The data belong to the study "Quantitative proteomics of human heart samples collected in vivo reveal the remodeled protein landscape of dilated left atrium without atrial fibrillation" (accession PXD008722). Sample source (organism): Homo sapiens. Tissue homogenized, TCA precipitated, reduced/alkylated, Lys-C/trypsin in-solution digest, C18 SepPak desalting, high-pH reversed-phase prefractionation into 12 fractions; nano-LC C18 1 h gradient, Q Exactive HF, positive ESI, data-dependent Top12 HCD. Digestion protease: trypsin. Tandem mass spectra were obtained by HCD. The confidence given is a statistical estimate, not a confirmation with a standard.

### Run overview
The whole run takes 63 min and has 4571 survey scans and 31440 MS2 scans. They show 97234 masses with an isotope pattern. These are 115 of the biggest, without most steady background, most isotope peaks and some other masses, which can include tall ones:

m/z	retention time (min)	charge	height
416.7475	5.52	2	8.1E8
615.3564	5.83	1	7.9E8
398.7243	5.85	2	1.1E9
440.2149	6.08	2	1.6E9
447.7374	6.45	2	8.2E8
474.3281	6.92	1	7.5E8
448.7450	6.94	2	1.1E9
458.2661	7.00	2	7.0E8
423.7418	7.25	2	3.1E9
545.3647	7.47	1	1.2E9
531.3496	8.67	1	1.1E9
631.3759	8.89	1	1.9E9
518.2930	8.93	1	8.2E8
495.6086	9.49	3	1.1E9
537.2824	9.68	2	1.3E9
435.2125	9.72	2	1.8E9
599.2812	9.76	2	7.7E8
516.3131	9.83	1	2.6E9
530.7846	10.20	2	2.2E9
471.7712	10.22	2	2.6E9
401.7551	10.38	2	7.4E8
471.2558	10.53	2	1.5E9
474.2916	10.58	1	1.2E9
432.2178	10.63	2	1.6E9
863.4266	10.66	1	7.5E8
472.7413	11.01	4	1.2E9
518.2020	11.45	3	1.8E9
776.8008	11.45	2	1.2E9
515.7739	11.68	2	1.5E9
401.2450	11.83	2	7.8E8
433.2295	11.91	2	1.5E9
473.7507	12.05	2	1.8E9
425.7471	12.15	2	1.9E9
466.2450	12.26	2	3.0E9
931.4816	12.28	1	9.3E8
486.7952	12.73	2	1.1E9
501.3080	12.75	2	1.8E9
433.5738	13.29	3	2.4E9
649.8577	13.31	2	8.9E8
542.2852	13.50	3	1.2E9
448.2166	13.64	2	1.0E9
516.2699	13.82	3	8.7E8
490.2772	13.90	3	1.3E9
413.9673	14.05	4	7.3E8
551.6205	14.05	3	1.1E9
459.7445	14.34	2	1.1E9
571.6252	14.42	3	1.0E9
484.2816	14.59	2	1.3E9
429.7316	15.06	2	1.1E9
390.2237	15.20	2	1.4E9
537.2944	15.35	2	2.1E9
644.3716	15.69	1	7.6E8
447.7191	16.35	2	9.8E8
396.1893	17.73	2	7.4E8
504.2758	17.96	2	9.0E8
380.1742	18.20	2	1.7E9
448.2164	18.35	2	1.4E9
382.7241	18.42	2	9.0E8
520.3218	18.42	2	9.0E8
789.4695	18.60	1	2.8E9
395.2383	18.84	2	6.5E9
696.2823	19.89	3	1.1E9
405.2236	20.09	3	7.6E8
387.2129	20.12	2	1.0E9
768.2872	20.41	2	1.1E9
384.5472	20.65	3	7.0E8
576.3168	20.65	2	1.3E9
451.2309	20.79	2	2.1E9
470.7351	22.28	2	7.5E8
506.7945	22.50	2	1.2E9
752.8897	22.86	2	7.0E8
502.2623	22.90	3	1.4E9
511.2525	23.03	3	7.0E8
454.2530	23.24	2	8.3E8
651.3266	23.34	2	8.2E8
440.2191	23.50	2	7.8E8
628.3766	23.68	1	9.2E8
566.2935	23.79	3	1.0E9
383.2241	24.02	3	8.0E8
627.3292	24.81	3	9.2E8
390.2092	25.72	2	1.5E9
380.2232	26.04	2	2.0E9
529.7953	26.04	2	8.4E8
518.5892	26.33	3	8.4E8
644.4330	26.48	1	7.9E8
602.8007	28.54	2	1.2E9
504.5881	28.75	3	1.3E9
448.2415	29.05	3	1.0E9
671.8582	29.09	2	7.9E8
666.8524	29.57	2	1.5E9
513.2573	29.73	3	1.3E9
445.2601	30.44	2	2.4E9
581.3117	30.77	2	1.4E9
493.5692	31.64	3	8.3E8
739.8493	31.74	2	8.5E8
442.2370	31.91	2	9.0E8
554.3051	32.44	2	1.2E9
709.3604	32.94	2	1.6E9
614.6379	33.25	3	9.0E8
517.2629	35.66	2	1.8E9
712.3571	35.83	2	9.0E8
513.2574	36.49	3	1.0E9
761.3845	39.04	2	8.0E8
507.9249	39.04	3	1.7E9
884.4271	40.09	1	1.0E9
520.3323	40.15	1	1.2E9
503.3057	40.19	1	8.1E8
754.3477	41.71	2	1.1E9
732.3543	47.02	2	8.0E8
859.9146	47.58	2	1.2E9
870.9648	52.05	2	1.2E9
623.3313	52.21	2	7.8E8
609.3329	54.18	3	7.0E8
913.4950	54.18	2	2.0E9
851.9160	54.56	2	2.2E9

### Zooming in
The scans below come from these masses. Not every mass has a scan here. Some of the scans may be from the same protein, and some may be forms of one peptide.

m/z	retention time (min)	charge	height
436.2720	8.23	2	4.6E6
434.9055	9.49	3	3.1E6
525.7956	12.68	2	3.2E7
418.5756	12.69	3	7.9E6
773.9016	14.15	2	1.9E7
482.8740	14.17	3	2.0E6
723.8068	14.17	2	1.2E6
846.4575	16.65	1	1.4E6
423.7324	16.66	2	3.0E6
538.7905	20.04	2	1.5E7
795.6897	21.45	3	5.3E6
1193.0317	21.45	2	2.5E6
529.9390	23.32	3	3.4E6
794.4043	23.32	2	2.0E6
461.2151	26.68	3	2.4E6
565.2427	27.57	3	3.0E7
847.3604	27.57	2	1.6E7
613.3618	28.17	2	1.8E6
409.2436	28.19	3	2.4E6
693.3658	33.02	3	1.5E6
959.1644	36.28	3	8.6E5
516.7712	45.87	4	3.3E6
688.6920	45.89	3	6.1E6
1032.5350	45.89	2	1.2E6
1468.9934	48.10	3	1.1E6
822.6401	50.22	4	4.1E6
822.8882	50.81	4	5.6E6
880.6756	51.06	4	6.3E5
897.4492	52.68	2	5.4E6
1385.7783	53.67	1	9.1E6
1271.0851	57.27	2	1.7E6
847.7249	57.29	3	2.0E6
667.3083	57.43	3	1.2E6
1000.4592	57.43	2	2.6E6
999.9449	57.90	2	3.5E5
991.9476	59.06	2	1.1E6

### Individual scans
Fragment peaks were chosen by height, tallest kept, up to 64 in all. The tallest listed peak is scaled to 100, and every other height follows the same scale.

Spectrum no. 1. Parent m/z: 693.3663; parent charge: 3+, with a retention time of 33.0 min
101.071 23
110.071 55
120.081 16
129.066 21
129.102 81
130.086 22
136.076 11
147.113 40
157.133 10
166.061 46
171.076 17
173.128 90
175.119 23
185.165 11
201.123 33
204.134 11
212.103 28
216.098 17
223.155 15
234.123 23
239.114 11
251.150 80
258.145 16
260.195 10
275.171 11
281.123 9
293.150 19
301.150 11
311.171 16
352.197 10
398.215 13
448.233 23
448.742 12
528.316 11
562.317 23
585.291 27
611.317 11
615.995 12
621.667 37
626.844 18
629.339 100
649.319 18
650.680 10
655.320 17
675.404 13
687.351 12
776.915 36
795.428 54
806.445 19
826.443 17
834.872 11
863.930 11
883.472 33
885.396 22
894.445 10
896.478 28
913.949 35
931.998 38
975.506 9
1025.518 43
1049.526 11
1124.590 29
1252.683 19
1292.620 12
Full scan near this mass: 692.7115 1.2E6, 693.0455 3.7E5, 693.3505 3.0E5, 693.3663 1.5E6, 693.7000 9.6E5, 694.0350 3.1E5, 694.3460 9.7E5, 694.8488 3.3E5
Identified fragments: {"101.07": "a2", "110.07": "imm(H)", "129.07": "b2", "175.12": "y1", "216.10": "b3", "293.15": "y5 2+", "301.15": "int(NVS)", "311.17": "int(PNV)", "398.22": "y7 2+", "448.23": "y4", "448.74": "y8 2+", "585.29": "y5", "611.32": "int(PNVSNV)", "621.67": "y17 3+", "626.84": "y11 2+", "650.68": "y18 3+", "776.92": "y14 2+", "795.43": "y7", "826.44": "y15 2+", "883.47": "y16 2+", "896.48": "y8", "932.00": "y17 2+", "975.51": "y18 2+", "1025.52": "y9", "1124.59": "y10", "1252.68": "y11"}
Assignment: GASPNVSNVKVETPLHMAAR
Reliability: 99%
Other possibilities: none in contention
Source protein: Ankyrin-1 (ANK1, P16157)
Likely also present: IHTTGFKDQNEMLSSLQK, charge 3, m/z 693.02; its peaks: y1 147.11, b2 251.15, y2 275.17, b3 352.20, y5 562.32, y6 675.40, y7 806.45, y9 1049.53, y11 1292.62

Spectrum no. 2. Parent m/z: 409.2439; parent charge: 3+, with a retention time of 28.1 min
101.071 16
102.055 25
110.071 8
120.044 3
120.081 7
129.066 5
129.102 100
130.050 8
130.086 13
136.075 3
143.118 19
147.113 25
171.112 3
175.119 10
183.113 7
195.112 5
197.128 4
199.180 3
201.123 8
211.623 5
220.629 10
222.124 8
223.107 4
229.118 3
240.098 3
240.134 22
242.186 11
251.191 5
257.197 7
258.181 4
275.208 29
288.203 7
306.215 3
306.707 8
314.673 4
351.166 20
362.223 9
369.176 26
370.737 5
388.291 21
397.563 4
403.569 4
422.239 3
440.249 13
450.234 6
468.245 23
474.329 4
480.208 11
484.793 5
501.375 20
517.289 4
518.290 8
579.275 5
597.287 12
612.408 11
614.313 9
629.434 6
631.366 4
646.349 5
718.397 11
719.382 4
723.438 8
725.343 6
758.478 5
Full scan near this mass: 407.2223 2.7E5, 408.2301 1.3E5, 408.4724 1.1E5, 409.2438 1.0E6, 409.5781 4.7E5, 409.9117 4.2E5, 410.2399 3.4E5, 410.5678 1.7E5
Identified fragments: {"101.07": "imm(Q)", "102.06": "imm(E)", "129.10": "y1-H2O", "130.09": "y1-NH3", "147.11": "y1", "201.12": "int(EV-CO)", "222.12": "b2-H2O", "223.11": "b2-NH3", "229.12": "int(EV)", "240.13": "b2", "242.19": "int(IK)", "251.19": "y4 2+", "257.20": "y2-H2O", "258.18": "y2-NH3", "275.21": "y2", "306.71": "y5-NH3 2+", "351.17": "b3-H2O", "369.18": "b3", "370.74": "y6-H2O 2+", "388.29": "y3", "403.57": "prec-NH3 3+", "440.25": "a4", "450.23": "b4-H2O", "468.25": "b4", "484.79": "y8-H2O 2+", "501.38": "y4", "579.28": "b5-H2O", "597.29": "b5", "612.41": "y5-NH3", "629.43": "y5", "725.34": "b6", "758.48": "y6"}
Assignment: (-17.03)-QKEVEQLIKK
Reliability: 99%
Other possibilities: none in contention
Source protein: Proteasome subunit alpha type-4 (PSMA4, P25789)

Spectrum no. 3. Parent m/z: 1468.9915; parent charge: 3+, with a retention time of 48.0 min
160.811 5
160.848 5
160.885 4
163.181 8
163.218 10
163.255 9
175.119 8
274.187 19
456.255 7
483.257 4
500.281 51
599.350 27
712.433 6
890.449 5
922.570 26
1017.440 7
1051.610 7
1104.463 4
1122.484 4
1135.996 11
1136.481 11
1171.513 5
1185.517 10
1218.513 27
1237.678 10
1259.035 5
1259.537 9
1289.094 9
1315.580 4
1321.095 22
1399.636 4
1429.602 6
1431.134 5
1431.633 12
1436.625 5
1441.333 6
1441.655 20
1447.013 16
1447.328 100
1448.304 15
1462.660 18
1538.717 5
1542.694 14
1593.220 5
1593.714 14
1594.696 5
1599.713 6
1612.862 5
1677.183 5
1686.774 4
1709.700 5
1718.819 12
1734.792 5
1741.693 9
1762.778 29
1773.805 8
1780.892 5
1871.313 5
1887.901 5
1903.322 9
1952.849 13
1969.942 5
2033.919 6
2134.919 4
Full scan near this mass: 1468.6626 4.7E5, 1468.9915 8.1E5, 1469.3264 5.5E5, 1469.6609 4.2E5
Identified fragments: {"175.12": "y1", "274.19": "y2", "456.26": "b4", "483.26": "y4-NH3", "500.28": "y4", "599.35": "y5", "712.43": "y6", "922.57": "y8", "1017.44": "b9", "1051.61": "y9", "1104.46": "b10", "1185.52": "b21 2+", "1218.51": "b11", "1237.68": "y11", "1259.04": "b22 2+", "1259.54": "b22 2+ isotope", "1289.09": "y22-CH4SO 2+", "1321.10": "y22 2+", "1429.60": "b13", "1431.13": "y24 2+", "1431.63": "y24 2+ isotope", "1542.69": "b14", "1593.22": "y27 2+", "1593.71": "y27 2+ isotope", "1599.71": "b15", "1686.77": "y14", "1734.79": "a16", "1762.78": "b16", "1773.81": "y15", "1969.94": "y17-CH4SO", "2033.92": "y17"}
Assignment: VRAEGQSC(+57.02)ESNPNLGYPC(+57.02)NHVM(+15.99)LSC(+57.02)C(+57.02)EGEEPLIVPEVR with an M+2 precursor
Reliability: 95%
Other possibilities: none in contention
Source protein: Fibulin-2 (FBLN2, P98095)

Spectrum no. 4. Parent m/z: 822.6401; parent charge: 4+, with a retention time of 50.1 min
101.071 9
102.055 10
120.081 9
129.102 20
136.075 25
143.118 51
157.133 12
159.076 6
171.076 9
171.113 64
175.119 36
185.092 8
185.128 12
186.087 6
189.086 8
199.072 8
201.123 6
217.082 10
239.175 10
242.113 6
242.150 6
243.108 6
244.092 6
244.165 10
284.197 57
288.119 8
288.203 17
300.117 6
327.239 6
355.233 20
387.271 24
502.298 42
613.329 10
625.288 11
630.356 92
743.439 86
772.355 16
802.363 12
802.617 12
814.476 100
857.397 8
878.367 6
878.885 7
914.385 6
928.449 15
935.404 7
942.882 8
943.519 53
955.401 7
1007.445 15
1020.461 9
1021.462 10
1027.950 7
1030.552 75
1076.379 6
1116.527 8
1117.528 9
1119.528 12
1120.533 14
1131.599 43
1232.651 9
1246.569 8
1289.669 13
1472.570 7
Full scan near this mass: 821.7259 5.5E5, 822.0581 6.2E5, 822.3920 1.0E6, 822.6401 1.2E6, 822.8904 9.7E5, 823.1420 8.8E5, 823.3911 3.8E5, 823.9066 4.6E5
Identified fragments: {"101.07": "imm(Q)", "102.06": "imm(E)", "143.12": "a2", "157.13": "int(LA-CO)", "159.08": "int(AS)", "171.08": "int(TS-H2O)", "171.11": "b2", "175.12": "y1", "185.13": "int(LA)", "186.09": "int(GQ)", "189.09": "int(TS)", "199.07": "int(SE-H2O)", "217.08": "int(SE)", "242.15": "int(IQ)", "243.11": "int(GGQ)", "244.09": "int(NE)", "284.20": "b3", "288.12": "int(SEA)", "288.20": "y2", "327.24": "a4", "355.23": "b4", "387.27": "y3", "502.30": "y4", "613.33": "y5-NH3", "630.36": "y5", "743.44": "y6", "814.48": "y7", "914.39": "b9-NH3", "935.40": "b18 2+", "943.52": "y8", "1027.95": "b20 2+", "1030.55": "y9", "1131.60": "y10", "1232.65": "y11", "1289.67": "y12"}
Assignment: AVLASMDNENM(+15.99)HTPDIGGQGTTSEAIQDVIR with an M+1 precursor
Reliability: 60%
Other possibilities: AVLASM(+15.99)DNENMHTPDIGGQGTTSEAIQDVIR with an M+1 precursor (prob. 35%)
Source protein: Isocitrate dehydrogenase [NAD] subunit gamma, mitochondrial (IDH3G, P51553)

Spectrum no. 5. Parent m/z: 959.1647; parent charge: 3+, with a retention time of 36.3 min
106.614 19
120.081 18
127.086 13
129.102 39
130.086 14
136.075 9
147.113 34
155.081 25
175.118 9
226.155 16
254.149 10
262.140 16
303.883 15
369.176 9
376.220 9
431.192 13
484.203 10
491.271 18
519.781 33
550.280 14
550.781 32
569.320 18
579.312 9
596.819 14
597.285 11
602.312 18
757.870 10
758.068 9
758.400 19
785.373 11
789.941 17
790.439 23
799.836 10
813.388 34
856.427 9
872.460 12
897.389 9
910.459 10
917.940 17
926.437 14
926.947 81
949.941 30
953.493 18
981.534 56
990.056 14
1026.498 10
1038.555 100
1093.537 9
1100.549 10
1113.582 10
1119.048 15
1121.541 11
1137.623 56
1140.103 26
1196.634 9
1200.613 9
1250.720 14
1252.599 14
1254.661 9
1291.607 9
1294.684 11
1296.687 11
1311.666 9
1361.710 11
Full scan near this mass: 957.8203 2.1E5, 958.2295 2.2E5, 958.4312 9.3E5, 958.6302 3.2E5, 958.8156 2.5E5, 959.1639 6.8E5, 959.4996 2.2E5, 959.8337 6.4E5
Identified fragments: {"127.09": "a2", "129.10": "y1-H2O", "130.09": "y1-NH3", "147.11": "y1", "155.08": "b2", "226.16": "a3", "254.15": "b3", "369.18": "b4", "376.22": "y4", "484.20": "b5", "491.27": "y10 2+", "519.78": "y11 2+", "569.32": "y12 2+", "597.29": "b6", "602.31": "y6", "813.39": "b16 2+", "897.39": "b9", "910.46": "b18-H2O 2+", "953.49": "prec-NH3 3+", "981.53": "y10", "990.06": "y20 2+", "1038.56": "y11", "1137.62": "y12", "1140.10": "y23 2+", "1196.63": "y24 2+", "1250.72": "y13", "1252.60": "b12", "1311.67": "y26 2+"}
Assignment: GPVDDINADKNISSAQIVGPGPKPEASAK
Reliability: 99%
Other possibilities: none in contention
Source protein: Isoform 2 of IST1 homolog (IST1, P53990-2)

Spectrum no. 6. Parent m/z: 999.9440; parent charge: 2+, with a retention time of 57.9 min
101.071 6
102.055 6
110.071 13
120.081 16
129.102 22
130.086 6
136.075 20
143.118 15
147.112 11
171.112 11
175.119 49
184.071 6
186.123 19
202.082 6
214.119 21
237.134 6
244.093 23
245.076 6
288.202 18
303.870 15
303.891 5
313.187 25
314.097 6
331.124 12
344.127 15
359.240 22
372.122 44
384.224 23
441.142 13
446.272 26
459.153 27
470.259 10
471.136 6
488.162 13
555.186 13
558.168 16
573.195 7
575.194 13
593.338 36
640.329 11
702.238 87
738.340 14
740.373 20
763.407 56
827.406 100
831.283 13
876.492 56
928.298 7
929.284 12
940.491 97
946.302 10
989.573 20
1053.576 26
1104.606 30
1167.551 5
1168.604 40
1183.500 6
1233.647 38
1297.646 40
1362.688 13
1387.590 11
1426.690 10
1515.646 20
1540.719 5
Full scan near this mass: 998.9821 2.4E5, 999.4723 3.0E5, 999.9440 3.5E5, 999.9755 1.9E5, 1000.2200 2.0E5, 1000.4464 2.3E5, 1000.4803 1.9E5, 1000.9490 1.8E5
Identified fragments: {"102.06": "imm(E)", "120.08": "imm(F)", "175.12": "y1", "184.07": "int(SN-H2O)", "202.08": "int(SN)", "244.09": "int(NE)", "245.08": "int(ED)", "288.20": "y2", "331.12": "int(SNE)", "344.13": "a3", "359.24": "y3", "372.12": "b3", "441.14": "b4-H2O", "446.27": "y4", "459.15": "b4", "488.16": "int(NEED)", "555.19": "b5-H2O", "573.20": "b5", "593.34": "y5", "702.24": "b6", "740.37": "y6", "763.41": "y7-CH4SO", "827.41": "y7", "831.28": "b7", "876.49": "y8-CH4SO", "928.30": "b8-H2O", "929.28": "b8-NH3", "940.49": "y8", "946.30": "b8", "989.57": "y9-CH4SO", "1053.58": "y9", "1104.61": "y10-CH4SO", "1168.60": "y10", "1233.65": "y11-CH4SO", "1297.65": "y11", "1362.69": "y12-CH4SO", "1426.69": "y12", "1540.72": "y13"}
Assignment: C(+39.99)DLSNEEDILSM(+15.99)FSAIR
Reliability: 70%
Other possibilities: none in contention
Source protein: Dehydrogenase/reductase SDR family member 11 (DHRS11, Q6UWP2), if the peptide is right

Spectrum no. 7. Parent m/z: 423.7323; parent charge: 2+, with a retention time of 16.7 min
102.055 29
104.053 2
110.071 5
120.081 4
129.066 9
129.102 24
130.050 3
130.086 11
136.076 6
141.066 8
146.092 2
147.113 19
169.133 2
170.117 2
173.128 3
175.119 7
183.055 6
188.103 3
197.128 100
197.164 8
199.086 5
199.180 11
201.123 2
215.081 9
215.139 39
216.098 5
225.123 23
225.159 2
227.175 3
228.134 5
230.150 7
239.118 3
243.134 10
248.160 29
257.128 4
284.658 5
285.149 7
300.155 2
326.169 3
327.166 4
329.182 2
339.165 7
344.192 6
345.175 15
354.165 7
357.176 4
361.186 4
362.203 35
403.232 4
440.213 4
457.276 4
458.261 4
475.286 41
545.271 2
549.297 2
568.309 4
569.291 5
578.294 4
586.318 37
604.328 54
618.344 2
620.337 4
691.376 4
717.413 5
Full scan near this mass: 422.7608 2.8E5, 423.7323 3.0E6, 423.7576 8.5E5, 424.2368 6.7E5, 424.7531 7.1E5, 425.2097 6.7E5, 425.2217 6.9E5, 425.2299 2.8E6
Identified fragments: {"102.06": "a1", "129.10": "y1-H2O", "130.09": "y1-NH3", "147.11": "y1", "188.10": "int(NT-CO)", "215.14": "a2", "216.10": "int(NT)", "225.12": "b2-H2O", "228.13": "int(LN)", "230.15": "y2-H2O", "243.13": "b2", "248.16": "y2", "329.18": "int(LNT)", "339.17": "int(ELN-H2O)", "344.19": "y3-H2O", "345.18": "y3-NH3", "354.17": "b3-H2O", "357.18": "int(ELN)", "362.20": "y3", "457.28": "y4-H2O", "458.26": "y4-NH3", "475.29": "y4", "586.32": "y5-H2O", "604.33": "y5", "717.41": "y6"}
Assignment: ELELNTK
Reliability: 99%
Other possibilities: none in contention
Source protein: Kinesin-like protein KIF13A (KIF13A, Q9H1H9)

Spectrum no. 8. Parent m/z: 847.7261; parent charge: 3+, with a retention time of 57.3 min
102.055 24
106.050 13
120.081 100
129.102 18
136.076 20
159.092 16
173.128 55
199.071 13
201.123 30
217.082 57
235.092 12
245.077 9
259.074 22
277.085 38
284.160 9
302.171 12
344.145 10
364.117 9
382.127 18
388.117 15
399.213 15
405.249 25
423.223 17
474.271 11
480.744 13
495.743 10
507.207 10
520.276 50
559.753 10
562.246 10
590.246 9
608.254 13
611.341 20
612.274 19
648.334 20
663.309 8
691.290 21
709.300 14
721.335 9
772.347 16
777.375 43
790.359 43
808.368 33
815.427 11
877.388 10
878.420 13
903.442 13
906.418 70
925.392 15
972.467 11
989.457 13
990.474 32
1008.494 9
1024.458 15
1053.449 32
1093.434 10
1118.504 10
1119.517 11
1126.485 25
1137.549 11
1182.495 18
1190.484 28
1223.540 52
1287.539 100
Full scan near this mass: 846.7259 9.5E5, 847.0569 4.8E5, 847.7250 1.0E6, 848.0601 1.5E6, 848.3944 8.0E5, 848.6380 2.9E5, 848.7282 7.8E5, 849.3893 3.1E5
Identified fragments: {"102.06": "imm(E)", "106.05": "y1", "120.08": "imm(F)", "136.08": "imm(Y)", "173.13": "a2", "201.12": "b2", "217.08": "y2-H2O", "235.09": "y2", "245.08": "int(DE)", "259.07": "int(EM(+15.99)-H2O)", "277.09": "int(EM(+15.99))", "284.16": "b3-H2O", "302.17": "b3", "344.15": "int(DEV)", "364.12": "y3-H2O", "382.13": "y3", "405.25": "int(PPPL)", "423.22": "int(PPLD)", "507.21": "int(YDEV)", "520.28": "int(PPPLD)", "562.25": "b5-H2O", "648.33": "int(PPPLDQ)", "691.29": "b6-H2O", "709.30": "b6", "790.36": "b7-H2O", "808.37": "b7", "903.44": "b8-H2O", "990.47": "b9-H2O", "1008.49": "b9", "1093.43": "y9", "1126.49": "y10-CH4SO", "1137.55": "b10-H2O", "1190.48": "y10", "1223.54": "y11-CH4SO", "1287.54": "y11"}
Assignment: SLTYDEVISFVPPPLDQEEM(+15.99)ES
Reliability: 99%
Other possibilities: none in contention
Source protein: Mitogen-activated protein kinase 14 (MAPK14, Q16539)

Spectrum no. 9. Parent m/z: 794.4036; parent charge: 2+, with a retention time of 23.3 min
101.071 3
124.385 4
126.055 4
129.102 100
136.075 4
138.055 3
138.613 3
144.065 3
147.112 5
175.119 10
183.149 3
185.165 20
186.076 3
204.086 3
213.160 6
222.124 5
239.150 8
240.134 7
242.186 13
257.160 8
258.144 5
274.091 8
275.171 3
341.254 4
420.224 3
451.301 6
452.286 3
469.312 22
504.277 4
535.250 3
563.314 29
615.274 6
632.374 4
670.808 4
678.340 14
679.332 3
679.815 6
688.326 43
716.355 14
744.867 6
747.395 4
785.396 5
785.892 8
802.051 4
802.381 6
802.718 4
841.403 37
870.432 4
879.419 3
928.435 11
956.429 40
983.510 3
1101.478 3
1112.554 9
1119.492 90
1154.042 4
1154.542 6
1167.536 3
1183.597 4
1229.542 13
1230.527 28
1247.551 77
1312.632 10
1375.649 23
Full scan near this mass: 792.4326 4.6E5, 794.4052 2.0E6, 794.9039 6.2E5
Identified fragments: {"101.07": "imm(Q)", "136.08": "imm(Y)", "175.12": "y1", "185.17": "a2", "213.16": "b2", "242.19": "int(LK)", "257.16": "int(KQ)", "341.25": "b3", "420.22": "int(KQY)", "451.30": "b4-H2O", "452.29": "b4-NH3", "469.31": "b4", "535.25": "int(KQYD)", "563.31": "y5", "615.27": "y10-H2O 2+", "632.37": "b5", "678.34": "y6", "679.82": "y11-NH3 2+", "688.33": "y11 2+", "744.87": "y12 2+", "747.40": "b6", "785.40": "prec-H2O 2+", "785.89": "prec-NH3 2+", "841.40": "y7", "956.43": "y8", "1101.48": "y9-H2O", "1119.49": "y9", "1229.54": "y10-H2O", "1230.53": "y10-NH3", "1247.55": "y10", "1375.65": "y11"}
Assignment: VLKQYDYDSSTIR
Reliability: 99%
Other possibilities: none in contention
Source protein: Protein Niban 1 (NIBAN1, Q9BZQ8)

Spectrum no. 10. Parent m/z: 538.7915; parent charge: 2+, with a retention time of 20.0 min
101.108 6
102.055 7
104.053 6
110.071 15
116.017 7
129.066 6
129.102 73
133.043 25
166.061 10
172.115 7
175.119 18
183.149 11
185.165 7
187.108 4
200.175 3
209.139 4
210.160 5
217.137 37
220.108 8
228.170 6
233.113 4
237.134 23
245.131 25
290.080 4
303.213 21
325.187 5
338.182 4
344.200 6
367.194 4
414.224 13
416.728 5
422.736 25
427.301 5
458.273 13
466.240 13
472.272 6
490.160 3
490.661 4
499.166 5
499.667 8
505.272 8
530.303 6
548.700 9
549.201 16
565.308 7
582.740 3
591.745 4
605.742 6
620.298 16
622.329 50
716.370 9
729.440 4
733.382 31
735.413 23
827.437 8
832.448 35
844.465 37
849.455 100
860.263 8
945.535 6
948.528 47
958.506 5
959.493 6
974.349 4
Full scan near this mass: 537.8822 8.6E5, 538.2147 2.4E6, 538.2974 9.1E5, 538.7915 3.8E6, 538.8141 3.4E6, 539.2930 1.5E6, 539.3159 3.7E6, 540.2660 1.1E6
Identified fragments: {"101.11": "imm(K)", "104.05": "imm(M)", "175.12": "y1", "217.14": "a2", "245.13": "b2", "303.21": "y2", "344.20": "b3", "367.19": "y6 2+", "416.73": "y7 2+", "505.27": "y4", "620.30": "y5", "733.38": "y6", "832.45": "y7", "945.54": "y8"}
Assignment: MLVLDSDKR
Reliability: 99%
Other possibilities: none in contention
Source protein: Mitogen-activated protein kinase 14 (MAPK14, Q16539)
Likely also present: KVNLGVGAYR, charge 2, m/z 538.81; its peaks: b2 228.17, y2 338.18, y4 466.24, y5 565.31, y6 622.33, y7 735.41, y8 849.46, y9 948.53

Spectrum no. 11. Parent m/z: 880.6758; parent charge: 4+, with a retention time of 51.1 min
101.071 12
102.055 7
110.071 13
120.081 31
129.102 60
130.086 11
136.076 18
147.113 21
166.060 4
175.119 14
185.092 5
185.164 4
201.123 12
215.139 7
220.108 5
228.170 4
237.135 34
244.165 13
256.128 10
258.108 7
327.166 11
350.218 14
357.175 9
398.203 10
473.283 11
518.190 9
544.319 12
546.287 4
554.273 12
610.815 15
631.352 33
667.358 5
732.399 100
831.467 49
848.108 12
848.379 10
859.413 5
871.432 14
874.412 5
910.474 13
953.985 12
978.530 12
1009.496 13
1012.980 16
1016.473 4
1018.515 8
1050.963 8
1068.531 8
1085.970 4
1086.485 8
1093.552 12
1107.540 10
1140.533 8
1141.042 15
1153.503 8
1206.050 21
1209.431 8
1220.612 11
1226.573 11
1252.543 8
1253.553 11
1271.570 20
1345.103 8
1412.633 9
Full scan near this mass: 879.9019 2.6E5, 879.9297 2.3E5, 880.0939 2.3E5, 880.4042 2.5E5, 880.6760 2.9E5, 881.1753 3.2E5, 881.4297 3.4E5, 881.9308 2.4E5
Identified fragments: {"102.06": "imm(E)", "110.07": "imm(H)", "120.08": "imm(F)", "175.12": "y1", "185.09": "int(PS)", "201.12": "int(VT)", "237.14": "b2", "256.13": "int(PSA)", "258.11": "int(GAE)", "350.22": "b3", "473.28": "y4", "518.19": "int(PSAM(+15.99)D)", "544.32": "y5", "554.27": "b11 2+", "610.82": "b12 2+", "631.35": "y6", "667.36": "b13 2+", "732.40": "y7", "831.47": "y8", "978.53": "y9", "1012.98": "b18 2+", "1016.47": "b28 3+", "1093.55": "y10", "1107.54": "b11", "1140.53": "b21 2+", "1141.04": "b21 2+ isotope", "1271.57": "b23 2+", "1345.10": "b24 2+", "1412.63": "y26-H2O 2+"}
Assignment: VHLAEKGDGAELIW(+31.99)DKDDPSAM(+15.99)DFVTSAANLR
Reliability: 35%
Other possibilities: none in contention
Source protein: SUMO-activating enzyme subunit 2 (UBA2, Q9UBT2), if the peptide is right

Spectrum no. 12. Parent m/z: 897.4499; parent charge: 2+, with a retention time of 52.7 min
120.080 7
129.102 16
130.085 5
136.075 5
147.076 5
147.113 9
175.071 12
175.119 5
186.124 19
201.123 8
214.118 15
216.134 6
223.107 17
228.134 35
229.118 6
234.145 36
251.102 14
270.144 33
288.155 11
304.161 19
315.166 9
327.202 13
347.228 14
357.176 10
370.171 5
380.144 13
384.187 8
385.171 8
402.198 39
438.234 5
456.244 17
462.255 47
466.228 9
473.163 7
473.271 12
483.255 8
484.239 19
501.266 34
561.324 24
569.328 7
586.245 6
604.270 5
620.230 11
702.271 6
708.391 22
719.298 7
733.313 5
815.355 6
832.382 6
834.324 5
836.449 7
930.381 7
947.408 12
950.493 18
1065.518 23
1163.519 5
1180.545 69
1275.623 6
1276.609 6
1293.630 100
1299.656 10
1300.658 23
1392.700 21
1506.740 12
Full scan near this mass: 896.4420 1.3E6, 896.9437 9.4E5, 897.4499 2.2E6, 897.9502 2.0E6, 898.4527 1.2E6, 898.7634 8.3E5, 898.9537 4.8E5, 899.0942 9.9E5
Identified fragments: {"120.08": "imm(F)", "129.10": "y1-H2O", "130.09": "y1-NH3", "147.08": "a2", "147.11": "y1", "175.07": "b2", "186.12": "int(NV-CO)", "201.12": "int(SL)", "214.12": "int(NV)", "216.13": "y2-H2O", "228.13": "int(LN)", "229.12": "int(LD)", "234.15": "y2", "270.14": "b3-H2O", "288.16": "b3", "315.17": "int(SLN)", "327.20": "int(LNV)", "347.23": "y3", "384.19": "b4-H2O", "385.17": "b4-NH3", "402.20": "b4", "462.26": "y4", "473.16": "int(DDNQ)", "473.27": "a5", "483.26": "b5-H2O", "484.24": "b5-NH3", "501.27": "b5", "561.32": "y5", "708.39": "y6", "836.45": "y7", "950.49": "y8", "1065.52": "y9", "1163.52": "y10-NH3", "1180.55": "y10", "1275.62": "y11-H2O", "1276.61": "y11-NH3", "1293.63": "y11", "1392.70": "y12", "1506.74": "y13"}
Assignment: SSLNVLDDNQFVDISK
Reliability: 99%
Other possibilities: none in contention
Source protein: Catenin alpha-3 (CTNNA3, Q9UI47)

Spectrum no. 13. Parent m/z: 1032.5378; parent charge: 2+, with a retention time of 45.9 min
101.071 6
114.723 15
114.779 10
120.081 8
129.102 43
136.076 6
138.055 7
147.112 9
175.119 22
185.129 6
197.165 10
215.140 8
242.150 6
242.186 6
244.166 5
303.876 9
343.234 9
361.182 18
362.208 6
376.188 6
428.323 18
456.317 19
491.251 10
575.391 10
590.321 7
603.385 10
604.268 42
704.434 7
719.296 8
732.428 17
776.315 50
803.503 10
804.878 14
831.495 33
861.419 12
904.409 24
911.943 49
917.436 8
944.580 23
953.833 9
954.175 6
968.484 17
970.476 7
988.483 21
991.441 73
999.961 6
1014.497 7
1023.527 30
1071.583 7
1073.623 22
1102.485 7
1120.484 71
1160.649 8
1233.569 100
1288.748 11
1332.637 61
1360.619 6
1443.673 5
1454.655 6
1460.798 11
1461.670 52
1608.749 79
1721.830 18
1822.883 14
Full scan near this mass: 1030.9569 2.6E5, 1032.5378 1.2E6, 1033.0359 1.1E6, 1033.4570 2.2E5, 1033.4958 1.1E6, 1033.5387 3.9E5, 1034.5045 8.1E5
Identified fragments: {"120.08": "imm(F)", "175.12": "y1", "215.14": "int(IT)", "242.19": "b2", "343.23": "b3", "361.18": "y3", "362.21": "int(TIF)", "376.19": "int(FEV)", "428.32": "a4", "456.32": "b4", "491.25": "int(TIFE)", "575.39": "a5", "603.39": "b5", "604.27": "y5", "704.43": "a6", "719.30": "y6", "732.43": "b6", "776.32": "y7", "803.50": "a7", "804.88": "y14 2+", "831.50": "b7", "861.42": "y15 2+", "904.41": "y8", "911.94": "y16 2+", "944.58": "b8", "968.48": "y17 2+", "991.44": "y9", "1023.53": "prec-H2O 2+", "1073.62": "b9", "1120.48": "y10", "1160.65": "b10", "1233.57": "y11", "1288.75": "b11", "1332.64": "y12", "1443.67": "y13-H2O", "1460.80": "b13", "1461.67": "y13", "1608.75": "y14", "1721.83": "y15", "1822.88": "y16"}
Assignment: KITIFEVLESKGDNEGER
Reliability: 99%
Other possibilities: none in contention
Source protein: Bone morphogenetic protein 10 (BMP10, O95393)

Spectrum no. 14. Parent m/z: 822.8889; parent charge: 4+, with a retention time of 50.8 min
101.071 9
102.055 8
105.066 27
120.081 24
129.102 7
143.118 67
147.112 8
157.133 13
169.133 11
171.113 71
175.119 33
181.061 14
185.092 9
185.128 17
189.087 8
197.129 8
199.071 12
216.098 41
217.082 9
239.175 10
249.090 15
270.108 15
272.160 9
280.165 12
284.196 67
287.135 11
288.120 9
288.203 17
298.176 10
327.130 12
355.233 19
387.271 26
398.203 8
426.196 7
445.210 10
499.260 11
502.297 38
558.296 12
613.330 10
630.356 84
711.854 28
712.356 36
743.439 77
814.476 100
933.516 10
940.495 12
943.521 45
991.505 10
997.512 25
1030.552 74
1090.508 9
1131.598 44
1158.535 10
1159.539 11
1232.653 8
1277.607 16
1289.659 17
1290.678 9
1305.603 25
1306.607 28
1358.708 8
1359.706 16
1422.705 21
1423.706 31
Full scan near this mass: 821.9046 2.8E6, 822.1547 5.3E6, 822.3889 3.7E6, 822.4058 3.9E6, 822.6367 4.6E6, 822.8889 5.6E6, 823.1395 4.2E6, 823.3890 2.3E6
Identified fragments: {"101.07": "imm(Q)", "102.06": "imm(E)", "143.12": "a2", "157.13": "int(LA-CO)", "171.11": "b2", "175.12": "y1", "185.13": "int(LA)", "189.09": "int(TS)", "199.07": "int(SE-H2O)", "217.08": "int(SE)", "270.11": "int(SEA-H2O)", "272.16": "int(LAS)", "284.20": "b3", "287.14": "int(QGT)", "288.12": "int(SEA)", "288.20": "y2", "355.23": "b4", "387.27": "y3", "502.30": "y4", "613.33": "y5-NH3", "630.36": "y5", "743.44": "y6", "814.48": "y7", "943.52": "y8", "1030.55": "y9", "1131.60": "y10", "1232.65": "y11", "1289.66": "y12"}
Assignment: AVLASM(+15.99)DNENMHTPDIGGQGTTSEAIQDVIR with an M+2 precursor
Reliability: 45%
Other possibilities: AVLASMDNENM(+15.99)HTPDIGGQGTTSEAIQDVIR with an M+2 precursor (prob. 45%)
Source protein: Isocitrate dehydrogenase [NAD] subunit gamma, mitochondrial (IDH3G, P51553)

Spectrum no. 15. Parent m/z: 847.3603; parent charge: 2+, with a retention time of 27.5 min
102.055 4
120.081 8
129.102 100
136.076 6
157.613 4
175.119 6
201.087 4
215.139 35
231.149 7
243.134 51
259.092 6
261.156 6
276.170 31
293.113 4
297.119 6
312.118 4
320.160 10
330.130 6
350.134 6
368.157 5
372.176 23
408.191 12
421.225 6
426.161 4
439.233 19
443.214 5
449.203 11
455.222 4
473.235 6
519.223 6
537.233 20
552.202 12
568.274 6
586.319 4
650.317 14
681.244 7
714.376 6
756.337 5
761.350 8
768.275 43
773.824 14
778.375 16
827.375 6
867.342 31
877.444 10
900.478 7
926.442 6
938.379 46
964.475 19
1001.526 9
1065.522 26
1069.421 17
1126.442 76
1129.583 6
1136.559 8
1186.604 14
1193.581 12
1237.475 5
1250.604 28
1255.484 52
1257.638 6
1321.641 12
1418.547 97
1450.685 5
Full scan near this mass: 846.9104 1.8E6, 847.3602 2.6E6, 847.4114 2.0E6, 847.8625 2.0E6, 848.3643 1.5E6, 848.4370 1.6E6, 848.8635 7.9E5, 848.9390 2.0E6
Identified fragments: {"102.06": "imm(E)", "120.08": "imm(F)", "136.08": "imm(Y)", "175.12": "y1", "276.17": "b2", "293.11": "int(YE)", "350.13": "int(YEG)", "421.23": "b3-H2O", "439.23": "b3", "552.20": "y4", "568.27": "b4", "681.24": "y5", "756.34": "b6", "768.28": "y6", "773.82": "y13 2+", "827.38": "b7", "867.34": "y7", "926.44": "b8", "938.38": "y8", "1069.42": "y9", "1126.44": "y10", "1237.48": "y11-H2O", "1255.48": "y11", "1418.55": "y12"}
Assignment: FKYEGMAVSEC(+57.02)GC(+57.02)R
Reliability: 99%
Other possibilities: none in contention
Source protein: Bone morphogenetic protein 10 (BMP10, O95393)
Likely also present: LEEAGGATSVQIEM(+15.99)NK, charge 2, m/z 846.91; its peaks: b2 243.13, y2 261.16, b3 372.18, y3 408.19, b4 443.21, y4 537.23, y5 650.32, y6 778.38, y7 877.44, y8 964.48, y9 1065.52, y10 1136.56, y11 1193.58, y12 1250.60, y13 1321.64, y14 1450.69

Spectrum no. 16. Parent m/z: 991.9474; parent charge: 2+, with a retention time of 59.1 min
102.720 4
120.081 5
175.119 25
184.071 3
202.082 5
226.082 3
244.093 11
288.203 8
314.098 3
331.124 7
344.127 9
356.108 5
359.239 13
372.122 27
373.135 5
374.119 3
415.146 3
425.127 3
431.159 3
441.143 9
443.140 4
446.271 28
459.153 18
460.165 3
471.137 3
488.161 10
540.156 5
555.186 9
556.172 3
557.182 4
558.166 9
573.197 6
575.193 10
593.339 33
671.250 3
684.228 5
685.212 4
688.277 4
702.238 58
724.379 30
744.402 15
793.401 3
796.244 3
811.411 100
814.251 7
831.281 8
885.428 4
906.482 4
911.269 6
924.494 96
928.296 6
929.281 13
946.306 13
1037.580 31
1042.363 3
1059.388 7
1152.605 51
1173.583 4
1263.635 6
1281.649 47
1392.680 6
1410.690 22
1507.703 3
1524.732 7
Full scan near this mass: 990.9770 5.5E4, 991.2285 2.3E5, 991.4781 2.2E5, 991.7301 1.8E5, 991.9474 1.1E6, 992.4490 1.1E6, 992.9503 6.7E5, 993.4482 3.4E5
Identified fragments: {"120.08": "imm(F)", "175.12": "y1", "184.07": "int(SN-H2O)", "202.08": "int(SN)", "226.08": "int(NE-H2O)", "244.09": "int(NE)", "288.20": "y2", "331.12": "int(SNE)", "344.13": "a3", "356.11": "int(EED-H2O)", "359.24": "y3", "372.12": "b3", "373.14": "int(NEE)", "374.12": "int(EED)", "431.16": "a4", "441.14": "b4-H2O", "446.27": "y4", "459.15": "b4", "460.17": "int(SNEE)", "488.16": "int(NEED)", "555.19": "b5-H2O", "556.17": "b5-NH3", "573.20": "b5", "593.34": "y5", "684.23": "b6-H2O", "685.21": "b6-NH3", "702.24": "b6", "724.38": "y6", "793.40": "y7-H2O", "811.41": "y7", "814.25": "b7-NH3", "831.28": "b7", "906.48": "y8-H2O", "924.49": "y8", "928.30": "b8-H2O", "929.28": "b8-NH3", "946.31": "b8", "1037.58": "y9", "1042.36": "b9-NH3", "1059.39": "b9", "1152.61": "y10", "1263.64": "y11-H2O", "1281.65": "y11", "1392.68": "y12-H2O", "1410.69": "y12", "1507.70": "y13-NH3", "1524.73": "y13"}
Assignment: C(+39.99)DLSNEEDILSMFSAIR
Reliability: 70%
Other possibilities: none in contention
Source protein: Dehydrogenase/reductase SDR family member 11 (DHRS11, Q6UWP2), if the peptide is right

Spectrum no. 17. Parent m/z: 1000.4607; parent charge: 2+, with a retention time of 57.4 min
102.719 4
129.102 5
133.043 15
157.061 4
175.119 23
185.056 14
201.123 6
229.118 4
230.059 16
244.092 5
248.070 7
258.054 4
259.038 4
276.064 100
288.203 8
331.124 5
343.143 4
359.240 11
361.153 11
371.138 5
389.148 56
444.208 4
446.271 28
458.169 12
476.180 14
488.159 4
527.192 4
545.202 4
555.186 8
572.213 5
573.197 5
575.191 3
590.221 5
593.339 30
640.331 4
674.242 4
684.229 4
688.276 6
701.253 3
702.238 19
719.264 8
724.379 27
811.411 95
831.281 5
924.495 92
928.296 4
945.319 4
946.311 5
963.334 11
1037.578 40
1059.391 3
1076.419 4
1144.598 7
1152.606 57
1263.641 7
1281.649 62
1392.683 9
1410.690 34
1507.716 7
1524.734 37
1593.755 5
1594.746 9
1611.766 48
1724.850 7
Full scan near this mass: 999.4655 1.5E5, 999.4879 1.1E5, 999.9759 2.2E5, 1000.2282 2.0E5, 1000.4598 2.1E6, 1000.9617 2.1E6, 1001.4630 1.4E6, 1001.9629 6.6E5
Identified fragments: {"133.04": "a1", "175.12": "y1", "201.12": "int(LS)", "229.12": "int(DL)", "244.09": "int(NE)", "248.07": "a2", "258.05": "b2-H2O", "276.06": "b2", "288.20": "y2", "331.12": "int(SNE)", "359.24": "y3", "361.15": "a3", "371.14": "b3-H2O", "389.15": "b3", "444.21": "int(LSNE)", "446.27": "y4", "458.17": "b4-H2O", "476.18": "b4", "488.16": "int(NEED)", "572.21": "b5-H2O", "573.20": "b5-NH3", "590.22": "b5", "593.34": "y5", "701.25": "b6-H2O", "702.24": "b6-NH3", "719.26": "b6", "724.38": "y6", "811.41": "y7", "831.28": "b7-NH3", "924.50": "y8", "945.32": "b8-H2O", "946.31": "b8-NH3", "963.33": "b8", "1037.58": "y9", "1059.39": "b9-NH3", "1076.42": "b9", "1152.61": "y10", "1263.64": "y11-H2O", "1281.65": "y11", "1392.68": "y12-H2O", "1410.69": "y12", "1507.72": "y13-NH3", "1524.73": "y13", "1593.76": "y14-H2O", "1594.75": "y14-NH3", "1611.77": "y14", "1724.85": "y15"}
Assignment: C(+57.02)DLSNEEDILSMFSAIR
Reliability: 99%
Other possibilities: none in contention
Source protein: Dehydrogenase/reductase SDR family member 11 (DHRS11, Q6UWP2)

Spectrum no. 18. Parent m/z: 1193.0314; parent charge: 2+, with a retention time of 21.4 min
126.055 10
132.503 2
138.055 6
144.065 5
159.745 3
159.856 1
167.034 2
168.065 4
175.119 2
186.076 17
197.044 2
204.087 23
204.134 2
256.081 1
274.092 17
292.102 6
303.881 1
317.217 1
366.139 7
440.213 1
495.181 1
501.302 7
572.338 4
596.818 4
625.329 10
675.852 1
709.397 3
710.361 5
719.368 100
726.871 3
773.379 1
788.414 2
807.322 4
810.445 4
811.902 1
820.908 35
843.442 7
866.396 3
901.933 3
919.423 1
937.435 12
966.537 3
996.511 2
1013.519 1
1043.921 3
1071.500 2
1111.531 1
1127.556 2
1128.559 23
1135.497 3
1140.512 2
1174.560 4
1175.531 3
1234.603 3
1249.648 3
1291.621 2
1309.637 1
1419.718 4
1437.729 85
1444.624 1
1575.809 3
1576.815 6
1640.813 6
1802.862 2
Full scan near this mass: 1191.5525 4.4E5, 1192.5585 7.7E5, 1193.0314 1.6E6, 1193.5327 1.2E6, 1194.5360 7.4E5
Identified fragments: {"138.06": "ox HexNAc fragment", "144.07": "ox HexNAc fragment", "168.07": "ox HexNAc-2H2O", "186.08": "ox HexNAc-H2O", "204.09": "ox HexNAc", "204.13": "y2", "274.09": "ox NeuAc-H2O", "292.10": "ox NeuAc", "317.22": "y3", "366.14": "ox HexHexNAc", "501.30": "y5", "572.34": "y6", "596.82": "y12 2+", "625.33": "y13 2+", "675.85": "y14 2+", "709.40": "y7", "719.37": "Y0 2+", "810.45": "y8", "820.91": "Y1 2+", "866.40": "b9", "919.42": "b10-H2O", "937.44": "b10", "966.54": "y10", "1234.60": "b13", "1249.65": "y13", "1291.62": "b14", "1437.73": "Y0", "1640.81": "Y1"}
Assignment: STGPEGVTHAPSLGK with O-linked sugar of composition HexNAc1Hex1NeuAc2 (+947.323 Da) (unlocalised)
Reliability: 90%
Other possibilities: none in contention
Source protein: Fibulin-2 (FBLN2, P98095)

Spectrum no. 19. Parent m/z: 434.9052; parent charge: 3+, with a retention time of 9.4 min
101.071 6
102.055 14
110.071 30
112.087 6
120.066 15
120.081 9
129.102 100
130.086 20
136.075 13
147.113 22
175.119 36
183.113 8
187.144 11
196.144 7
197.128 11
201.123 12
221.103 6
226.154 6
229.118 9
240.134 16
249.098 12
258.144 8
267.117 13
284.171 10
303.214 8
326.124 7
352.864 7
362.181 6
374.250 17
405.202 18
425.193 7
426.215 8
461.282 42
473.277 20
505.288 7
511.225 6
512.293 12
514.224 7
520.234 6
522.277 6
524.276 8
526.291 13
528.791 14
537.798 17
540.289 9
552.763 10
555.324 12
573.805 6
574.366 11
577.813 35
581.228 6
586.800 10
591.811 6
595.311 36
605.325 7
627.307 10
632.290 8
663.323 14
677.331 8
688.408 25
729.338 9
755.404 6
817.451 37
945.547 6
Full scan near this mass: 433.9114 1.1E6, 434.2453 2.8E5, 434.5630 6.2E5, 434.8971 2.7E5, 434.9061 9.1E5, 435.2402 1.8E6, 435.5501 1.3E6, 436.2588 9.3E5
Identified fragments: {"102.06": "imm(E)", "112.09": "imm(R-NH3)", "175.12": "y1", "201.12": "a2", "229.12": "b2", "303.21": "y2", "374.25": "y3", "461.28": "y4", "473.28": "y8 2+", "528.79": "y9-H2O 2+", "537.80": "y9 2+", "574.37": "y5", "586.80": "y10-NH3 2+", "595.31": "y10 2+", "688.41": "y6", "729.34": "b6", "817.45": "y7", "945.55": "y8"}
Assignment: LDEKENLSAKR
Reliability: 99%
Other possibilities: none in contention
Source protein: SUMO-activating enzyme subunit 2 (UBA2, Q9UBT2)

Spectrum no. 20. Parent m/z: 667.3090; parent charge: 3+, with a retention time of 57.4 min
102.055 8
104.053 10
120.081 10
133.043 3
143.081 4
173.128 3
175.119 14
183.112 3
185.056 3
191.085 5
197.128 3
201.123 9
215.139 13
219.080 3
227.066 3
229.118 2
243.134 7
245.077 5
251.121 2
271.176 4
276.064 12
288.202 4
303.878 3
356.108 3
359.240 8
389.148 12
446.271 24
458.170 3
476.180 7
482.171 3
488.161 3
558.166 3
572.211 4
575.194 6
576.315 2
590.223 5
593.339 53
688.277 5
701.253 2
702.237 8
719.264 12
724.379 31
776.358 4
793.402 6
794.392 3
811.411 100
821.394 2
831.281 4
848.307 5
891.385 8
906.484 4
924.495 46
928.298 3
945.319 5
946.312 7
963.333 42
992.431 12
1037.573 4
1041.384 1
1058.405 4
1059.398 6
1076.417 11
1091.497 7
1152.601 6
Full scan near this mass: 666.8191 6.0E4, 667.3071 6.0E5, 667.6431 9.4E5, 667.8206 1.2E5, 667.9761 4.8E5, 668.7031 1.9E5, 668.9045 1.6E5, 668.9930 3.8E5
The same neutral mass as scan 17, in a different charge state and at about the same time. The peaks in common include scan 17's y3, y4, y5, y6, y7, y8, y9 and y10.
Identified fragments: {"102.06": "imm(E)", "104.05": "imm(M)", "120.08": "imm(F)", "133.04": "a1", "173.13": "int(LS-CO)", "175.12": "y1", "183.11": "int(LS-H2O)", "191.09": "int(SM-CO)", "201.12": "int(LS)", "219.08": "int(SM)", "227.07": "int(ED-H2O)", "229.12": "int(DL)", "245.08": "int(ED)", "271.18": "y2-NH3", "276.06": "b2", "288.20": "y2", "359.24": "y3", "389.15": "b3", "446.27": "y4", "458.17": "b4-H2O", "476.18": "b4", "488.16": "int(NEED)", "572.21": "b5-H2O", "576.32": "y5-NH3", "590.22": "b5", "593.34": "y5", "701.25": "b6-H2O", "702.24": "b6-NH3", "719.26": "b6", "724.38": "y6", "793.40": "y7-H2O", "794.39": "y7-NH3", "811.41": "y7", "831.28": "b7-NH3", "848.31": "b7", "906.48": "y8-H2O", "924.50": "y8", "945.32": "b8-H2O", "946.31": "b8-NH3", "963.33": "b8", "1037.57": "y9", "1058.41": "b9-H2O", "1059.40": "b9-NH3", "1076.42": "b9", "1152.60": "y10"}
Assignment: C(+57.02)DLSNEEDILSMFSAIR
Reliability: 99%
Other possibilities: none in contention
Source protein: Dehydrogenase/reductase SDR family member 11 (DHRS11, Q6UWP2)

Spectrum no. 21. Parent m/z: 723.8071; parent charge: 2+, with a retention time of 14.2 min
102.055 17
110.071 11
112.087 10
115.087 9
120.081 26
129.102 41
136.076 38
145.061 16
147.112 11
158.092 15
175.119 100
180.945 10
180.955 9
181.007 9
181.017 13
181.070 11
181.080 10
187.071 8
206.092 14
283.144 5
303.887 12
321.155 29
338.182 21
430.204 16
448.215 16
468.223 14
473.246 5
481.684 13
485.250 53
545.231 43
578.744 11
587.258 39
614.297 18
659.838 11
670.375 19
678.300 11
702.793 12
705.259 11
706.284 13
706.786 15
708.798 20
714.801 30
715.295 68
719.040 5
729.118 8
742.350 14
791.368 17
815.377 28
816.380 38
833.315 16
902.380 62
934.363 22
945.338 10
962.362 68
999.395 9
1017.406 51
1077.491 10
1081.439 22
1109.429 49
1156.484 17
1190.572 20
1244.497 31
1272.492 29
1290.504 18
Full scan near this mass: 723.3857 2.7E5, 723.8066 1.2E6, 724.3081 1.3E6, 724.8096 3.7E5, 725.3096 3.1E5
Identified fragments: {"102.06": "imm(E)", "112.09": "imm(R-NH3)", "120.08": "imm(F)", "136.08": "imm(Y)", "145.06": "b2", "158.09": "y1-NH3", "175.12": "y1", "187.07": "int(GE)", "321.16": "y2-NH3", "338.18": "y2", "430.20": "b4", "468.22": "y3-NH3", "481.68": "b8 2+", "485.25": "y3", "545.23": "b5", "578.74": "y8-NH3 2+", "587.26": "y8 2+", "614.30": "y4", "705.26": "b6", "714.80": "prec-H2O 2+", "715.30": "prec-NH3 2+", "742.35": "y5", "833.32": "b7", "902.38": "y6", "934.36": "a8", "945.34": "b8-NH3", "962.36": "b8", "999.40": "y7-H2O", "1017.41": "y7", "1081.44": "a9", "1109.43": "b9", "1156.48": "y8-NH3", "1244.50": "a10", "1272.49": "b10"}
Assignment: SGERDC(+57.02)QEFYR
Reliability: 99%
Other possibilities: none in contention
Source protein: Caspase recruitment domain-containing protein 19 (CARD19, Q96LW7)

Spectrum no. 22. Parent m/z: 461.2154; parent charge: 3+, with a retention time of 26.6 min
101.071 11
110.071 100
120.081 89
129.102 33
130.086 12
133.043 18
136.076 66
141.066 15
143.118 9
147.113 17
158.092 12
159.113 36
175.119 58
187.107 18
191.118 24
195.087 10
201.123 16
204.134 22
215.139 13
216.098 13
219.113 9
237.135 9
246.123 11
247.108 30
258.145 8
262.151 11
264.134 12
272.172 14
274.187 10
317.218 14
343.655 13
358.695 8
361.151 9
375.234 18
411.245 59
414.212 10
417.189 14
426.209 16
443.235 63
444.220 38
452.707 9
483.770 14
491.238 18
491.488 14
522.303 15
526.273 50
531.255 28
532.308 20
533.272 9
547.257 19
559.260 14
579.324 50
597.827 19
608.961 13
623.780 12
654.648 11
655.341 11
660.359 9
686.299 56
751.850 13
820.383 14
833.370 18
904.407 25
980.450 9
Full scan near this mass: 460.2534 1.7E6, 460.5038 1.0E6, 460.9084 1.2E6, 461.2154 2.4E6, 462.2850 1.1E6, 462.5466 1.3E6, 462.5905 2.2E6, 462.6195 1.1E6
Identified fragments: {"101.07": "a1", "110.07": "imm(H)", "120.08": "imm(F)", "133.04": "imm(C(cam))", "136.08": "imm(Y)", "158.09": "y1-NH3", "159.11": "int(SV-CO)", "175.12": "y1", "187.11": "int(SV)", "191.12": "int(AF-CO)", "219.11": "int(AF)", "237.14": "int(HV)", "258.15": "int(SVA)", "264.13": "a2", "274.19": "y2", "343.66": "y5 2+", "361.15": "b3-H2O", "411.25": "y3", "417.19": "y6 2+", "452.71": "y7 2+", "526.27": "y4", "531.26": "b5-H2O", "686.30": "y5", "833.37": "y6", "904.41": "y7"}
Assignment: QYSVAFC(+57.02)N(+0.98)HVR
Reliability: 99%
Other possibilities: none in contention
Source protein: Protein Niban 1 (NIBAN1, Q9BZQ8)

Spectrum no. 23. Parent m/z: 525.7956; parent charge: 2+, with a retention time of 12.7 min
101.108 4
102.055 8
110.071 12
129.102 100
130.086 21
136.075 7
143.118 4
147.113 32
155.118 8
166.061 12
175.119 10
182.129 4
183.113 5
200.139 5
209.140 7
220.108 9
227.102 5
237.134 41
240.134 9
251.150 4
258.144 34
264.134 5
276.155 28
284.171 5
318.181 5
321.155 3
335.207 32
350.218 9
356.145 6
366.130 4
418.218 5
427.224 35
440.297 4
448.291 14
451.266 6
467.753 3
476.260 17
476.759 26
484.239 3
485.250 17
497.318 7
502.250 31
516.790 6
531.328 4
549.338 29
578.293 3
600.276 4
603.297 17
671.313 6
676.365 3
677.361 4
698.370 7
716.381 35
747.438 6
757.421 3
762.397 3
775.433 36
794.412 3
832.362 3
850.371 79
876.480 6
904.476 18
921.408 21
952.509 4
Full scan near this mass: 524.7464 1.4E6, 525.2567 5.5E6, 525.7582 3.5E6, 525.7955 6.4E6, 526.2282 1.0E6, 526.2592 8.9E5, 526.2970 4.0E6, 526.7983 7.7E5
Identified fragments: -
Assignment: no confident match

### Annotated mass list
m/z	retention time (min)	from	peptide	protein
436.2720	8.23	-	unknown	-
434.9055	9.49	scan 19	LDEKENLSAKR	UBA2
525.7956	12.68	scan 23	unknown	-
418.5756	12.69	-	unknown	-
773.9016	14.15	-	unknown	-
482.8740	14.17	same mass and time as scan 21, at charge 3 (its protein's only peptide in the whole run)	SGERDC(+57.02)QEFYR	CARD19 (rests on one peptide)
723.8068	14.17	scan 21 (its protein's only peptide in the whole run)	SGERDC(+57.02)QEFYR	CARD19 (rests on one peptide)
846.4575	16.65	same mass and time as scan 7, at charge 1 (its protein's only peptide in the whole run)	ELELNTK	KIF13A (rests on one peptide)
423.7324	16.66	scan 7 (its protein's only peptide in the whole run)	ELELNTK	KIF13A (rests on one peptide)
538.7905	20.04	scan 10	MLVLDSDKR	MAPK14
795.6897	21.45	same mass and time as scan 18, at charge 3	STGPEGVTHAPSLGK plus O-linked sugar of composition HexNAc1Hex1NeuAc2 (+947.323 Da), site not determined	FBLN2
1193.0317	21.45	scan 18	STGPEGVTHAPSLGK with O-linked sugar of composition HexNAc1Hex1NeuAc2 (+947.323 Da) (unlocalised)	FBLN2
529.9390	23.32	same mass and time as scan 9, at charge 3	VLKQYDYDSSTIR	NIBAN1
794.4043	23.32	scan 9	VLKQYDYDSSTIR	NIBAN1
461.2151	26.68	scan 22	QYSVAFC(+57.02)N(+0.98)HVR	NIBAN1
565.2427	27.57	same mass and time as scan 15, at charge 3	FKYEGMAVSEC(+57.02)GC(+57.02)R	BMP10
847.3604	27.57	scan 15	FKYEGMAVSEC(+57.02)GC(+57.02)R	BMP10
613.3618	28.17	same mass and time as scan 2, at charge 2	(-17.03)-QKEVEQLIKK	PSMA4
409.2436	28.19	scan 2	(-17.03)-QKEVEQLIKK	PSMA4
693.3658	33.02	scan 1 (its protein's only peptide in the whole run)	GASPNVSNVKVETPLHMAAR	ANK1 (rests on one peptide)
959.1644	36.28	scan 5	GPVDDINADKNISSAQIVGPGPKPEASAK	IST1
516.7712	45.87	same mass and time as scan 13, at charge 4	KITIFEVLESKGDNEGER	BMP10
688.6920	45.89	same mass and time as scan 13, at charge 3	KITIFEVLESKGDNEGER	BMP10
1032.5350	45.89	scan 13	KITIFEVLESKGDNEGER	BMP10
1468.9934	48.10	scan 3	VRAEGQSC(+57.02)ESNPNLGYPC(+57.02)NHVM(+15.99)LSC(+57.02)C(+57.02)EGEEPLIVPEVR with an M+2 precursor	FBLN2
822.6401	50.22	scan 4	AVLASMDNENM(+15.99)HTPDIGGQGTTSEAIQDVIR with an M+1 precursor (site uncertain)	IDH3G
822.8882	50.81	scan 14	AVLASM(+15.99)DNENMHTPDIGGQGTTSEAIQDVIR with an M+2 precursor (site uncertain)	IDH3G
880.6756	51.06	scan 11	VHLAEKGDGAELIW(+31.99)DKDDPSAM(+15.99)DFVTSAANLR (only a guess)	UBA2, if the peptide is right
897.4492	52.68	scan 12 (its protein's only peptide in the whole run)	SSLNVLDDNQFVDISK	CTNNA3 (rests on one peptide)
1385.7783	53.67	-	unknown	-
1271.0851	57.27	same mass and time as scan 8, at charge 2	SLTYDEVISFVPPPLDQEEM(+15.99)ES	MAPK14
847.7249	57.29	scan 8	SLTYDEVISFVPPPLDQEEM(+15.99)ES	MAPK14
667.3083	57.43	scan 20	C(+57.02)DLSNEEDILSMFSAIR	DHRS11
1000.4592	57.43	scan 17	C(+57.02)DLSNEEDILSMFSAIR	DHRS11
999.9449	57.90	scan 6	C(+39.99)DLSNEEDILSM(+15.99)FSAIR (uncertain)	DHRS11, if the peptide is right
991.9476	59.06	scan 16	C(+39.99)DLSNEEDILSMFSAIR (uncertain)	DHRS11, if the peptide is right

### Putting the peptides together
- Scans 3 and 18: 2 peptides of Fibulin-2 (FBLN2, P98095). These scans cover residues 350-364 and 528-565 of its 1184 residues.
- Scans 8 and 10: 2 peptides of Mitogen-activated protein kinase 14 (MAPK14, Q16539). These scans cover residues 288-296 and 339-360 of its 360 residues.
- Scans 9 and 22: 2 peptides of Protein Niban 1 (NIBAN1, Q9BZQ8). These scans cover residues 35-45 and 480-492 of its 928 residues.
- Scans 13 and 15: 2 peptides of Bone morphogenetic protein 10 (BMP10, O95393). These scans cover residues 164-181 and 411-424 of its 424 residues.